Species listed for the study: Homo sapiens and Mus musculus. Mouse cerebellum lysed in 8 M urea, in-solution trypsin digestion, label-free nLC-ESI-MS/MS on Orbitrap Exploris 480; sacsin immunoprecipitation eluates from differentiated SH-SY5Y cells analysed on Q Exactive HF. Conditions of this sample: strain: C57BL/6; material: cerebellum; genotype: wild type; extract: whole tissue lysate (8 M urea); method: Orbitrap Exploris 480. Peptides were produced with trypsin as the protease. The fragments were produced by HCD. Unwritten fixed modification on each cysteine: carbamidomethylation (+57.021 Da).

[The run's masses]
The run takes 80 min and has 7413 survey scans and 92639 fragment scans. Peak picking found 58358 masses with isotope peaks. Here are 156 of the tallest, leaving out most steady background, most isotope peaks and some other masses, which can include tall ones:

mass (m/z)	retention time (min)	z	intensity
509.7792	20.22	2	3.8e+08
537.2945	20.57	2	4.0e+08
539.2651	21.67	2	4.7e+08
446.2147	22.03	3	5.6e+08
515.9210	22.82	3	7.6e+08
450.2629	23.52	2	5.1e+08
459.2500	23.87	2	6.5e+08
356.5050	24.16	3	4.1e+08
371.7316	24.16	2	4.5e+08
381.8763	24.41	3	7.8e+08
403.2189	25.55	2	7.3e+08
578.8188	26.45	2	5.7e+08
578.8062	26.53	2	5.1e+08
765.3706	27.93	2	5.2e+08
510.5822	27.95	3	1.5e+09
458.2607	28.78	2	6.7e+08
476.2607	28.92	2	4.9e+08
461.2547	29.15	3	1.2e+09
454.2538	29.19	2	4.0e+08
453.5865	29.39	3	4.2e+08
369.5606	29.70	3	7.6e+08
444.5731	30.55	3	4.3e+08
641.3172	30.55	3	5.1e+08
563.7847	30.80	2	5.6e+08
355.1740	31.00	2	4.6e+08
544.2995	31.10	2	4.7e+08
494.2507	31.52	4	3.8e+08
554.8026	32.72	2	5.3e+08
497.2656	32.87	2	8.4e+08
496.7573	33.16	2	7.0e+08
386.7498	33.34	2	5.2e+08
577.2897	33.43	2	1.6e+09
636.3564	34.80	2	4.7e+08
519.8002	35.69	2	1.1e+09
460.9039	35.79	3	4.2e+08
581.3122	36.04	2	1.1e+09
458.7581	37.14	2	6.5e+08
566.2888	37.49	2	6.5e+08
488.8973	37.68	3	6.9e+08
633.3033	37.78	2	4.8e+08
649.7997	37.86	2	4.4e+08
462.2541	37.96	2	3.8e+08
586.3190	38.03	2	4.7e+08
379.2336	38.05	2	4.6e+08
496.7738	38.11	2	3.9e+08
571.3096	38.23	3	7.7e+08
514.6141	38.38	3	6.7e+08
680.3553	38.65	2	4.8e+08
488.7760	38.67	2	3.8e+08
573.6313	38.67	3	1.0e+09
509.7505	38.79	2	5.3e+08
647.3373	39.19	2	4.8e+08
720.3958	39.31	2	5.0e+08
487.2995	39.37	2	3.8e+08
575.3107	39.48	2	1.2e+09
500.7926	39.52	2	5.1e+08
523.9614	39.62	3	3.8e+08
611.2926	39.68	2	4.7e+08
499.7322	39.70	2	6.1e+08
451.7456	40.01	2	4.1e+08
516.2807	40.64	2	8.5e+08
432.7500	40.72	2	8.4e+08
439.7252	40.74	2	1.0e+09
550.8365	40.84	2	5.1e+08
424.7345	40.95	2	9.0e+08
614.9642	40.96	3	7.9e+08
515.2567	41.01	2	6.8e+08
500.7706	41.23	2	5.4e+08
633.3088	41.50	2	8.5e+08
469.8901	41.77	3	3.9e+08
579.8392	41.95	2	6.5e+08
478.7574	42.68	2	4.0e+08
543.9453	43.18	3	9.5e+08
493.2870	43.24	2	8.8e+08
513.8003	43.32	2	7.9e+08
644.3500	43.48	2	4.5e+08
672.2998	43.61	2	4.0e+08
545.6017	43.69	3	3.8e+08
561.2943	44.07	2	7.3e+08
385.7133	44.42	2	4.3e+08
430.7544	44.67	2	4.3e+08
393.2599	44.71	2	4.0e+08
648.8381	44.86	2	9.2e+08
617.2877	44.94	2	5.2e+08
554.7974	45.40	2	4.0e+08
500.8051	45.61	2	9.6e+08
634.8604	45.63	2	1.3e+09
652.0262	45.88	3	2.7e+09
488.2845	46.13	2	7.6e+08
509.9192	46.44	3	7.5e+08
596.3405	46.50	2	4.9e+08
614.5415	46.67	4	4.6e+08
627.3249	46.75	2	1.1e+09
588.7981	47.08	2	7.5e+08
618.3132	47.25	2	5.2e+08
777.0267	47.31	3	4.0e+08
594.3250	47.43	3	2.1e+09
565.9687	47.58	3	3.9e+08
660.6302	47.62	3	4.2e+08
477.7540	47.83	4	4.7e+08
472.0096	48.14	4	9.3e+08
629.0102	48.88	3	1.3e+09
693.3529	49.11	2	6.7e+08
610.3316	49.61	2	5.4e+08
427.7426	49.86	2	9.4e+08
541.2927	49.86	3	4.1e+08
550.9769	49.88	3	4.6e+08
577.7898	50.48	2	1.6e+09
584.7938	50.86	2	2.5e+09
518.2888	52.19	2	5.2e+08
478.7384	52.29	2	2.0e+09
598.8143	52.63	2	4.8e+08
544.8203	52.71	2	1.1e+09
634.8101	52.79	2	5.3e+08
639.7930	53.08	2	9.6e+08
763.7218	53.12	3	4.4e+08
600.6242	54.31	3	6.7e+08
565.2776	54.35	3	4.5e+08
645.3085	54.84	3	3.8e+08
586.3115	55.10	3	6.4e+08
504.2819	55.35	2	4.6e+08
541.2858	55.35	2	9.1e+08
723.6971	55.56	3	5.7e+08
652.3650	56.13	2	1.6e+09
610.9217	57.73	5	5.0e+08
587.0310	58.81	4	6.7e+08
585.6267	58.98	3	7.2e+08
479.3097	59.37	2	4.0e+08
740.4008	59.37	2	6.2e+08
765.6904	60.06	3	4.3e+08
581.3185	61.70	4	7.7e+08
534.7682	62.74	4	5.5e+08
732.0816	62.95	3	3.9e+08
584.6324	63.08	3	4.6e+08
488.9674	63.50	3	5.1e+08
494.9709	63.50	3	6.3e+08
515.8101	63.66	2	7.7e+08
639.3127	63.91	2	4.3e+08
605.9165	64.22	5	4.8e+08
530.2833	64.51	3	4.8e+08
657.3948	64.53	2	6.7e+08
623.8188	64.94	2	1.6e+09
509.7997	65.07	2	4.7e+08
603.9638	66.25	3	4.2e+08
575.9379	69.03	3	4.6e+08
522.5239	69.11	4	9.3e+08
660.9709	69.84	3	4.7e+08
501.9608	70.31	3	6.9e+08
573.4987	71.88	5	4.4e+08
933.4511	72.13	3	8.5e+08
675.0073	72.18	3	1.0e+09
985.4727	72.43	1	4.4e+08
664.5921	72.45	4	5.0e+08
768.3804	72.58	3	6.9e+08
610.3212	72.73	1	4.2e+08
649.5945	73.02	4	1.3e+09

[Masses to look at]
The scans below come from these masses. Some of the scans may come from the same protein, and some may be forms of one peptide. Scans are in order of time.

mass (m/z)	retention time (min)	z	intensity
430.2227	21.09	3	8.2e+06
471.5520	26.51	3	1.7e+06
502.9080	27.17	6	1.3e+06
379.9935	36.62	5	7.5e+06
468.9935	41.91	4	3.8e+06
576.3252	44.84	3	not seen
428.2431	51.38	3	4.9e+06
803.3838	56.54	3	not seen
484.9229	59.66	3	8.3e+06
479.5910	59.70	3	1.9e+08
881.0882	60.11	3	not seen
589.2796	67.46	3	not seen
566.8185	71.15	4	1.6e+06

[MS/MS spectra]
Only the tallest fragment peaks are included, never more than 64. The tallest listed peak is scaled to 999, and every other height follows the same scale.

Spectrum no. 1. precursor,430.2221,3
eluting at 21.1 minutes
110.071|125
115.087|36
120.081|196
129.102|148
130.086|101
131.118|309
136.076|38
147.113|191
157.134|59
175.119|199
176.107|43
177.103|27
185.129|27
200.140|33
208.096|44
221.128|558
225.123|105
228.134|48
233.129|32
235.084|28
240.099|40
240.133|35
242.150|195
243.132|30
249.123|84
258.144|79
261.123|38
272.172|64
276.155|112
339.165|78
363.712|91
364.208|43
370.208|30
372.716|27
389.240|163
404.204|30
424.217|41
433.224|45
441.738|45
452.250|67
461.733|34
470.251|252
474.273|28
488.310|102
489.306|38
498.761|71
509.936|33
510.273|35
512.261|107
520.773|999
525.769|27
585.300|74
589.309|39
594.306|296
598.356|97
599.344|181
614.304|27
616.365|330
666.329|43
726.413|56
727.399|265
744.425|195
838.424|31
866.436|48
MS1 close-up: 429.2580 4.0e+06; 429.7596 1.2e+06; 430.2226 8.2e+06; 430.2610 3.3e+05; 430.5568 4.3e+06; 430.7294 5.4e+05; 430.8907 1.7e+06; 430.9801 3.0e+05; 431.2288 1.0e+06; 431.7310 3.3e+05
Candidates, best first:
1) TFTGHREWVR (confidence 0.99)
Peak annotations:
* 110.071 = immonium H
* 120.081 = immonium F
* 175.119 = y1
* 221.128 = a2
* 249.123 = b2
* 424.217 = precursor-H2O^3
* 433.224 = y6-NH3^2
* 441.738 = y6^2
* 461.733 = y7-NH3^2
* 470.251 = y7^2
* 512.261 = y8-NH3^2
* 520.773 = y8^2
* 585.300 = y9-H2O^2
* 589.309 = y4
* 594.306 = y9^2
* 727.399 = y5-H2O

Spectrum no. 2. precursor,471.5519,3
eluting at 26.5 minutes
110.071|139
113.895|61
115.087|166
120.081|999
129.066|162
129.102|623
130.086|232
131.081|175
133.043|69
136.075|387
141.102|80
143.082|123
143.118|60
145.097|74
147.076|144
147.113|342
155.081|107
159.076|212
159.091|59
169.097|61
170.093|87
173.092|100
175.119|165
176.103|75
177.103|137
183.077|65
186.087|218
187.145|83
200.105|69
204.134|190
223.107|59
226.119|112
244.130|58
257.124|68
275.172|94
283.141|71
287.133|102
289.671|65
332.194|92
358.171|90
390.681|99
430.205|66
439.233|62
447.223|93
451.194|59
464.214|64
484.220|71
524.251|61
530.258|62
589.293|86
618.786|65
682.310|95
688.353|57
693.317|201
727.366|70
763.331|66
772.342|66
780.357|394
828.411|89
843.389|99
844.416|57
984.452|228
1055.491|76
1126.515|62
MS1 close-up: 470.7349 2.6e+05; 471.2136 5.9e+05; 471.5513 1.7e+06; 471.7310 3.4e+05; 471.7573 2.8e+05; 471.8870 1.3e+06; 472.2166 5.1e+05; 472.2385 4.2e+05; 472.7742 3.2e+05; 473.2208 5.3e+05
Candidates, best first:
1) TGQAAGFSYT[Dehydrated]DANK (confidence 0.85)
Peak annotations:
* 115.087 = int(AA-CO)
* 120.081 = immonium F
* 129.066 = int(AG)
* 129.102 = y1-H2O
* 130.086 = y1-NH3
* 131.081 = y2^2
* 136.075 = immonium Y
* 143.082 = int(AA)
* 147.113 = y1
* 159.076 = b2
* 186.087 = int(GQ)
* 200.105 = int(QA)
* 244.130 = y2-NH3
* 257.124 = y5-NH3^2
* 287.133 = b3
* 332.194 = y3
* 358.171 = b4
* 390.681 = y7^2
* 447.223 = y4
* 464.214 = y8^2
* 484.220 = y9-NH3^2
* 530.258 = y5
* 618.786 = y12-H2O^2
* 693.317 = y6
* 763.331 = y7-NH3
* 780.357 = y7
* 984.452 = y9
* 1055.491 = y10
* 1126.515 = y11

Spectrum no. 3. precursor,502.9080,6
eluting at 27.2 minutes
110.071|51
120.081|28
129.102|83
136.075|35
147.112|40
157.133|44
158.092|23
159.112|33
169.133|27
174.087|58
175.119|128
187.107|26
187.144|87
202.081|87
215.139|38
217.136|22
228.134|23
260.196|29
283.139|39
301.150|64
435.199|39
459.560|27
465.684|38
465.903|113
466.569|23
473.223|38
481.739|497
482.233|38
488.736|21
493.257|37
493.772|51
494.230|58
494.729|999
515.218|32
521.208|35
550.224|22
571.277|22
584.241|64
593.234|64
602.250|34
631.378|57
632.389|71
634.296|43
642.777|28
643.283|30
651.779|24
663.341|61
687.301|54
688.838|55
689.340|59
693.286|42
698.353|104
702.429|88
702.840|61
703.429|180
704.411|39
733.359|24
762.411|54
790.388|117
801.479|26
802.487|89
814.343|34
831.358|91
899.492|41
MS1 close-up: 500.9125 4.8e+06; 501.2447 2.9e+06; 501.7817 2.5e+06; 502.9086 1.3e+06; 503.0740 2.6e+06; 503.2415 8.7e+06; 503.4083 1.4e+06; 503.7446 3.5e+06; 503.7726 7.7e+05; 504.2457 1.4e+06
Candidates, best first:
1) TMHGHDHNVSSVAIMPNGDHIVSASRDK (confidence 0.90)
Peak annotations:
* 110.071 = immonium H
* 129.102 = y1-H2O
* 147.112 = y1
* 465.684 = b8^2
* 465.903 = y13^3
* 515.218 = b9^2
* 550.224 = b10-NH3^2
* 602.250 = b11^2
* 642.777 = b12-H2O^2
* 643.283 = b12-H2O^2 13C
* 651.779 = b12^2
* 663.341 = y6
* 687.301 = b13^2
* 689.340 = y13-H2O^2
* 698.353 = y13^2
* 762.411 = y7

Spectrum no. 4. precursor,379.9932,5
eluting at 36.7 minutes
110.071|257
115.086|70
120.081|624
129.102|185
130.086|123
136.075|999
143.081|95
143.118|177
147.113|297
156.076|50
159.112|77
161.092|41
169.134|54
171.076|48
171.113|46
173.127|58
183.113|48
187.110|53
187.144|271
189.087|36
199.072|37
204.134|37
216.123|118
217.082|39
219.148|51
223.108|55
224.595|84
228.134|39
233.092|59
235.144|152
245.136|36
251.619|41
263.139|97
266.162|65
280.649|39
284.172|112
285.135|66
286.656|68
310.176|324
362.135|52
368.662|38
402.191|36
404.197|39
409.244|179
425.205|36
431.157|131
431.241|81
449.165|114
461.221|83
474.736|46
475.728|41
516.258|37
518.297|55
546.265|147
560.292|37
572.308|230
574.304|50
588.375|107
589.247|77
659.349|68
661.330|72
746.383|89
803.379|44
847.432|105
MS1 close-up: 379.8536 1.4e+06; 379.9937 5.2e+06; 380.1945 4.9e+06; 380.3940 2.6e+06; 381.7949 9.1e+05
Candidates, best first:
1) TLNAHEHFVTSLDFHK (confidence 0.99)
Peak annotations:
* 110.071 = immonium H
* 120.081 = immonium F
* 129.102 = y1-H2O
* 130.086 = y1-NH3
* 147.113 = y1
* 187.144 = a2
* 216.123 = y3^2
* 266.162 = y2-H2O
* 284.172 = y2
* 402.191 = b7^2
* 431.241 = y3
* 475.728 = b8^2
* 516.258 = b9-H2O^2
* 546.265 = y4
* 659.349 = y5
* 746.383 = y6
* 803.379 = b7
* 847.432 = y7

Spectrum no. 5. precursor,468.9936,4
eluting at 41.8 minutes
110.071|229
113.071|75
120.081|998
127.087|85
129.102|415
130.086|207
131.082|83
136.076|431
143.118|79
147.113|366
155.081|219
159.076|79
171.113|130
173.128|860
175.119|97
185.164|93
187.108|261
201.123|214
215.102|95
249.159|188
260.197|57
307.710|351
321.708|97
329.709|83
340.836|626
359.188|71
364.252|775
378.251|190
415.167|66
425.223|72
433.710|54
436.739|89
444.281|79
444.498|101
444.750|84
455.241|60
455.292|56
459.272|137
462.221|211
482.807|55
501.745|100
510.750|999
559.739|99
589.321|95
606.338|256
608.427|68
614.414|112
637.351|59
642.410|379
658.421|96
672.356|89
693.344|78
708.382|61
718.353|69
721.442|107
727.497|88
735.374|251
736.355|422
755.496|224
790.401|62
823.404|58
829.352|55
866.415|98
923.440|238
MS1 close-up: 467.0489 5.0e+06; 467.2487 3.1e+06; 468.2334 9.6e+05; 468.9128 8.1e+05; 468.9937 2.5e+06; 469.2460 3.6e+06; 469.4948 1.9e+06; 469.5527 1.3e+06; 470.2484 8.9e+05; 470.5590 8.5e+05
Candidates, best first:
1) FKRPIIPGMEFS[Phospho]RSK (confidence 0.60)
2) FKRPIIPGMEFSRS[Phospho]K (confidence 0.40)
The site of the modification is ambiguous.
Peak annotations under the best match:
* 120.081 = immonium F
* 127.087 = int(PG-CO)
* 129.102 = y1-H2O
* 130.086 = y1-NH3
* 147.113 = y1
* 155.081 = int(PG)
* 321.708 = b5^2
* 378.251 = b6^2
* 415.167 = int(PGME)
* 433.710 = y7-H3PO4^2
* 444.498 = precursor-H3PO4^4
* 444.750 = precursor-H3PO4^4 13C
* 455.292 = b8^2
* 459.272 = y4-H3PO4
* 462.221 = y8-H3PO4^2
* 510.750 = y9-H3PO4^2
* 559.739 = y9^2
* 606.338 = y5-H3PO4
* 614.414 = a5
* 642.410 = b5
* 672.356 = y12-H3PO4^2
* 727.497 = a6
* 735.374 = y6-H3PO4
* 755.496 = b6
* 790.401 = y13-H2O^2
* 866.415 = y7-H3PO4
* 923.440 = y8-H3PO4

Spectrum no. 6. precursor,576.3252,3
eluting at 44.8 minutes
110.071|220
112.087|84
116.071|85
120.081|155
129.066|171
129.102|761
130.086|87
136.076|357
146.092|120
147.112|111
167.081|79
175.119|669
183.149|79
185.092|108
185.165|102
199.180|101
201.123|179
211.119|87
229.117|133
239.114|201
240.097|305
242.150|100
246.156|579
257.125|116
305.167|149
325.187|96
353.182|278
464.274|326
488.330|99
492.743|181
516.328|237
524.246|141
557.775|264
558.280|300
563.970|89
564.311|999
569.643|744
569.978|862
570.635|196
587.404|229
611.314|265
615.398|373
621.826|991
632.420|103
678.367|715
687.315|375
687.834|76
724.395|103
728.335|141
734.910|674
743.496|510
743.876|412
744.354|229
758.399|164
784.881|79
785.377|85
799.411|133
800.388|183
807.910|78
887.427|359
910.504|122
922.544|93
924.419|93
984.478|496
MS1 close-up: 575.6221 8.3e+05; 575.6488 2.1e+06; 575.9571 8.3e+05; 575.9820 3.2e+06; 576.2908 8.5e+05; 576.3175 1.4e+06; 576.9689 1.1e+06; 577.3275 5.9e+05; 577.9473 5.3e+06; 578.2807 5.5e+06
Candidates, best first:
1) RLFVVKPSLYYDAR (confidence 0.99)
Peak annotations:
* 112.087 = immonium R-NH3
* 120.081 = immonium F
* 136.076 = immonium Y
* 175.119 = y1
* 246.156 = y2
* 492.743 = y8^2
* 516.328 = b4
* 524.246 = y4
* 587.404 = a5
* 615.398 = b5
* 687.315 = y5
* 743.496 = b6
* 800.388 = y6
* 887.427 = y7
* 984.478 = y8

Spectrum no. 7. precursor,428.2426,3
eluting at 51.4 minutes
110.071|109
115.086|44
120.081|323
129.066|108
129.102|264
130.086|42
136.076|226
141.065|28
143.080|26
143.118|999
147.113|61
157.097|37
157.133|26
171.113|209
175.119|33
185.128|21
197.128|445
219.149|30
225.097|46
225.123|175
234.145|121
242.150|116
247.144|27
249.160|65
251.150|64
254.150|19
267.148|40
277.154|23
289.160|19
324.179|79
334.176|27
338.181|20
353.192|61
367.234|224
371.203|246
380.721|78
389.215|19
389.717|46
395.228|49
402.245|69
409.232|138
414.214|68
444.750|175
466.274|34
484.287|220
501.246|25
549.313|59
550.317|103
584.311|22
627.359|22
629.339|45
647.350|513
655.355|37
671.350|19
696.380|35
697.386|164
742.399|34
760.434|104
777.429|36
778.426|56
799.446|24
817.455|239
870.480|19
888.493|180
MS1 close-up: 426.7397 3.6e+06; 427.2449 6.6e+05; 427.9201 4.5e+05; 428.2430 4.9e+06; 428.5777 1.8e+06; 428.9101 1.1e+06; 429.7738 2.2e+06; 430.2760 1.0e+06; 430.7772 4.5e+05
Candidates, best first:
1) [Glu->pyro-Glu]-ELGIAGLYLHSK (confidence 0.75)
Peak annotations:
* 110.071 = immonium H
* 129.066 = int(AG)
* 129.102 = y1-H2O
* 130.086 = y1-NH3
* 136.076 = immonium Y
* 143.118 = int(LG-CO)
* 147.113 = y1
* 157.133 = int(IA-CO)
* 171.113 = int(LG)
* 185.128 = int(IA)
* 197.128 = a2
* 225.097 = int(HS)
* 225.123 = b2
* 234.145 = y2
* 242.150 = int(GIA)
* 249.160 = int(LY-CO)
* 251.150 = int(LH)
* 254.150 = a3
* 277.154 = int(LY)
* 324.179 = y5^2
* 334.176 = int(GLY)
* 338.181 = int(LHS)
* 353.192 = y3-H2O
* 367.234 = a4
* 371.203 = y3
* 380.721 = y6^2
* 395.228 = b4
* 409.232 = y7^2
* 414.214 = int(YLH)
* 444.750 = y8^2
* 466.274 = y4-H2O
* 484.287 = y4
* 501.246 = int(YLHS)
* 629.339 = y5-H2O
* 647.350 = y5
* 760.434 = y6
* 817.455 = y7
* 870.480 = y8-H2O
* 888.493 = y8

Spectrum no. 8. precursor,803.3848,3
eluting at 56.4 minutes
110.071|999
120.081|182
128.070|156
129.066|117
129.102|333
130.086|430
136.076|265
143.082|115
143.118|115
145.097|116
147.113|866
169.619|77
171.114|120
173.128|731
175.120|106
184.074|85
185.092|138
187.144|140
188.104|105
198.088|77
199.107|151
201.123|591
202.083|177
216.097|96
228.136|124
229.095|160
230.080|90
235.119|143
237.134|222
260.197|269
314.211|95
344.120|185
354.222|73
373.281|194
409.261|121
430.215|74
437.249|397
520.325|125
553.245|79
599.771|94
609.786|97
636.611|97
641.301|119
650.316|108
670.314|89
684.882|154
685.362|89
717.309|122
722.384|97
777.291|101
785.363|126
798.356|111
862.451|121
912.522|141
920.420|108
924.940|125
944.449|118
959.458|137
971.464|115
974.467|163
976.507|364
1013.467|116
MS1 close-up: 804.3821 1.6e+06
Candidates, best first: unassigned

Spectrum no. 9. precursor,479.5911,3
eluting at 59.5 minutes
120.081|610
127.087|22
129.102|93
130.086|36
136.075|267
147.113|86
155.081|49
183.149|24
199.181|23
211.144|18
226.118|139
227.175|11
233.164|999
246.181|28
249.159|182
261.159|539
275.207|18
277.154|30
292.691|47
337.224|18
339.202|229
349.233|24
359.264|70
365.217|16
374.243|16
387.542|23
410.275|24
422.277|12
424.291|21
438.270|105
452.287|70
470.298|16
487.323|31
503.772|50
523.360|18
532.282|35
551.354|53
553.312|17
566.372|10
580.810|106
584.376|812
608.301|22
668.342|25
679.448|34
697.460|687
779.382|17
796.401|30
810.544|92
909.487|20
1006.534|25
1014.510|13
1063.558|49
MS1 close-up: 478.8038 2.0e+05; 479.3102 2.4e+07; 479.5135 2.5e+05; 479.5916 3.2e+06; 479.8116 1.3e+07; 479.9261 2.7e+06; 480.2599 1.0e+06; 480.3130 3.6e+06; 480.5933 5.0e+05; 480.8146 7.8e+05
Candidates, best first:
1) YLPGPLQDMFKK (confidence 0.99)
Peak annotations:
* 120.081 = immonium F
* 129.102 = y1-H2O
* 130.086 = y1-NH3
* 136.075 = immonium Y
* 147.113 = y1
* 249.159 = a2
* 275.207 = y2
* 277.154 = b2
* 339.202 = int(PLQ)
* 365.217 = int(LPGP)
* 387.542 = y10^3
* 422.277 = y3
* 503.772 = y8^2
* 532.282 = y9^2
* 553.312 = y4
* 580.810 = y10^2
* 608.301 = int(PGPLQD)
* 668.342 = y5
* 779.382 = y6-NH3
* 796.401 = y6
* 909.487 = y7
* 1006.534 = y8
* 1063.558 = y9
Probably co-isolated: FIIPQIVK (2+), giving y2 246.181, b2 261.159, y3 359.264, b3 374.243, y4 487.323, y5 584.376, y6 697.460, y7 810.544

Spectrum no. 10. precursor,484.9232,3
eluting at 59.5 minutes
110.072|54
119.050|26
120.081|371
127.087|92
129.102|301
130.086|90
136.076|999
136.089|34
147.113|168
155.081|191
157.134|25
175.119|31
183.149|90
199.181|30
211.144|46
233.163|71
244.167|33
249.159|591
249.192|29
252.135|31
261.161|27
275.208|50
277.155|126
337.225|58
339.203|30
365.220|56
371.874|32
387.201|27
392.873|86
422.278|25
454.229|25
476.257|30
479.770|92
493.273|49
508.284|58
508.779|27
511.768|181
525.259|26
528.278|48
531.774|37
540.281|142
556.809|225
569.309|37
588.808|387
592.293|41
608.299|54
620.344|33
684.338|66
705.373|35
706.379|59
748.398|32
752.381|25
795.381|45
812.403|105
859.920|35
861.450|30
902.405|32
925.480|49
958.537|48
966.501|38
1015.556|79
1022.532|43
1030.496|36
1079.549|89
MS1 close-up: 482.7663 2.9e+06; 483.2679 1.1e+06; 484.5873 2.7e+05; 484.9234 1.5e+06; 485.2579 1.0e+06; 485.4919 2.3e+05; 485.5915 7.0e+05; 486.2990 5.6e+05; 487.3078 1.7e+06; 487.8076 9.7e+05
Against scan 9, this peptide measures about 16.00 Da heavier. The peaks in common include scan 9's b2, y1, y2 and y3. Shifted by that mass: scan 9's y4 to 569.309, y5 to 684.338, y6 to 812.403, y7 to 925.480, y8 to 1022.532.
Candidates, best first:
1) YLPGPLQDM[Oxidation]FKK (confidence 0.99)
Peak annotations:
* 120.081 = immonium F
* 127.087 = int(PG-CO)
* 129.102 = y1-H2O
* 130.086 = y1-NH3
* 136.076 = immonium Y
* 147.113 = y1
* 155.081 = int(PG)
* 183.149 = int(LP-CO)
* 211.144 = int(LP)
* 249.159 = a2
* 252.135 = int(PGP)
* 275.208 = y2
* 277.155 = b2
* 339.203 = int(PLQ)
* 365.220 = int(LPGP)
* 392.873 = y10^3
* 422.278 = y3
* 454.229 = int(PLQD)
* 479.770 = y8-CH4SO^2
* 493.273 = int(PGPLQ)
* 508.284 = y9-CH4SO^2
* 511.768 = y8^2
* 528.278 = b5
* 531.774 = y9-NH3^2
* 540.281 = y9^2
* 556.809 = y10-CH4SO^2
* 569.309 = y4
* 588.808 = y10^2
* 608.299 = int(PGPLQD)
* 620.344 = y5-CH4SO
* 684.338 = y5
* 748.398 = y6-CH4SO
* 795.381 = y6-NH3
* 812.403 = y6
* 925.480 = y7
* 958.537 = y8-CH4SO
* 1015.556 = y9-CH4SO
* 1022.532 = y8
* 1079.549 = y9

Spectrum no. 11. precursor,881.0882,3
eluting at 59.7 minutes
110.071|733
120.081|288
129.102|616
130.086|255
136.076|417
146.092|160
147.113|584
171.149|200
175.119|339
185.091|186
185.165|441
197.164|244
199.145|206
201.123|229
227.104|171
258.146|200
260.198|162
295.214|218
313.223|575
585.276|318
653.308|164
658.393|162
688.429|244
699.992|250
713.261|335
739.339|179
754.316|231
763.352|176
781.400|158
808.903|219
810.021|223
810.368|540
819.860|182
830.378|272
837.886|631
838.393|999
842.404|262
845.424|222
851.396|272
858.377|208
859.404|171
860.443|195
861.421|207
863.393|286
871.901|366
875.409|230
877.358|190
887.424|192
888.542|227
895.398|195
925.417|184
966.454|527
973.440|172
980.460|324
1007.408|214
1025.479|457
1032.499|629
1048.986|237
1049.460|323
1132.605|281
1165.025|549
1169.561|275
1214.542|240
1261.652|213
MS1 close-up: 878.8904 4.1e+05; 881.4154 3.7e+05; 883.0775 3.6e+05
Candidates, best first:
1) KAIPPGCGDEPEEEDESILDTVIK (confidence 0.90)
Peak annotations:
* 129.102 = y1-H2O
* 130.086 = y1-NH3
* 147.113 = y1
* 260.198 = y2
* 295.214 = b3-H2O
* 313.223 = b3
* 688.429 = y6
* 781.400 = b8
* 808.903 = y14^2
* 838.393 = y23^3
* 875.409 = precursor-NH3^3
* 877.358 = b16^2
* 888.542 = y8
* 1025.479 = b10
* 1132.605 = y10
* 1165.025 = y21^2
* 1261.652 = y11

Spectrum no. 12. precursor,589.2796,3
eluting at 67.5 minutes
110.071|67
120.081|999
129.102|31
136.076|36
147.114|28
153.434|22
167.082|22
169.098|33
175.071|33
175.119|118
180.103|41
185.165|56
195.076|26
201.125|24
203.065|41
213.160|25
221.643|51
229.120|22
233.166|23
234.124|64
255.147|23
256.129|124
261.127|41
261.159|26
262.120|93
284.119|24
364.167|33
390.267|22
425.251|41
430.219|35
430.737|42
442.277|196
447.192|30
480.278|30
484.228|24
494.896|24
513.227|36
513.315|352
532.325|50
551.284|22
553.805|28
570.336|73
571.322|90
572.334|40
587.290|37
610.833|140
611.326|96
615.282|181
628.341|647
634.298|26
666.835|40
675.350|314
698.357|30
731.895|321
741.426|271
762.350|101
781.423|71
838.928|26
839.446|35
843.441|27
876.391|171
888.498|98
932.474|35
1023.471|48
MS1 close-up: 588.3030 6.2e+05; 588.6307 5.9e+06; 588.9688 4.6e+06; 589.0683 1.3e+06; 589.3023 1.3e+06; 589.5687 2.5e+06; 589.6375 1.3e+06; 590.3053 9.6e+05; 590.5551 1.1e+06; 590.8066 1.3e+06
Candidates, best first: no peptide assigned

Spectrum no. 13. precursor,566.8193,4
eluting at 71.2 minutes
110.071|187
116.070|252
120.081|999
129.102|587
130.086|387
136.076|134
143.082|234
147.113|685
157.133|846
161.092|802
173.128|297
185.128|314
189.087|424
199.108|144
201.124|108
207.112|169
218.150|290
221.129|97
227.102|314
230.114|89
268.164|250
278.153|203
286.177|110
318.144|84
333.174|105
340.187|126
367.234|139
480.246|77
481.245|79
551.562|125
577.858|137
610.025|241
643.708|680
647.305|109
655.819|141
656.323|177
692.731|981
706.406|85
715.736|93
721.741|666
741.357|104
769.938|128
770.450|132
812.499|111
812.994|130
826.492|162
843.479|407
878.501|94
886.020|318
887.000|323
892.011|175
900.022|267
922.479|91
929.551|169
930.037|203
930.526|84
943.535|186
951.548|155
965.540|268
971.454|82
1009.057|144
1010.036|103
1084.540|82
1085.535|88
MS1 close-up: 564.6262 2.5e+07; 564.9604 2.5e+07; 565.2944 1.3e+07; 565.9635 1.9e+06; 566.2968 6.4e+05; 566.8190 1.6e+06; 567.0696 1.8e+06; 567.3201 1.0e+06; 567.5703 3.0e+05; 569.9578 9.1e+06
Candidates, best first:
1) TSFTFLRQELPVRLANIMK (confidence 0.90)
Peak annotations:
* 120.081 = immonium F
* 129.102 = y1-H2O
* 130.086 = y1-NH3
* 147.113 = y1
* 161.092 = a2
* 189.087 = b2
* 278.153 = y2
* 318.144 = b3-H2O
* 340.187 = int(ELP)
* 577.858 = y10^2
* 610.025 = y15^3
* 643.708 = y16^3
* 692.731 = y17^3
* 706.406 = y12^2
* 721.741 = y18^3

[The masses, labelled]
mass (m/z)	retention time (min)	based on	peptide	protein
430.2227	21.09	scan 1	TFTGHREWVR	Pafah1b1
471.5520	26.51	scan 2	TGQAAGFSYT[Dehydrated]DANK	Cycs
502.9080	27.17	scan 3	TMHGHDHNVSSVAIMPNGDHIVSASRDK	Pafah1b1
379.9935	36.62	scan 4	TLNAHEHFVTSLDFHK	Pafah1b1
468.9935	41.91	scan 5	FKRPIIPGMEFS[Phospho]RSK (site uncertain)	S1pr1
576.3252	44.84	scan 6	RLFVVKPSLYYDAR	Ndufb5
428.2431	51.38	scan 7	[Glu->pyro-Glu]-ELGIAGLYLHSK (uncertain)	Map4, if the peptide is right
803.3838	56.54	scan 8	no label	-
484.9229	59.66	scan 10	YLPGPLQDM[Oxidation]FKK	Cplx1 (or a close relative)
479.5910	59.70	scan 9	YLPGPLQDMFKK	Cplx1 (or a close relative)
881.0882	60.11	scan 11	KAIPPGCGDEPEEEDESILDTVIK	Cplx1
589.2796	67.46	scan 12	no label	-
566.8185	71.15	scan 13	TSFTFLRQELPVRLANIMK	Pdk2

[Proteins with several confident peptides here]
- Scans 1, 3 and 4: 3 peptides of Platelet-activating factor acetylhydrolase IB subunit beta (Pafah1b1, P63005). These scans cover residues 187-214, 229-238 and 375-390 of its 410 residues.
- Scans 9, 10 and 11: 2 peptides of Complexin-1 (Cplx1, P63040). These scans cover residues 99-134 of its 134 residues. 1 of the peptides could also come from a close relative.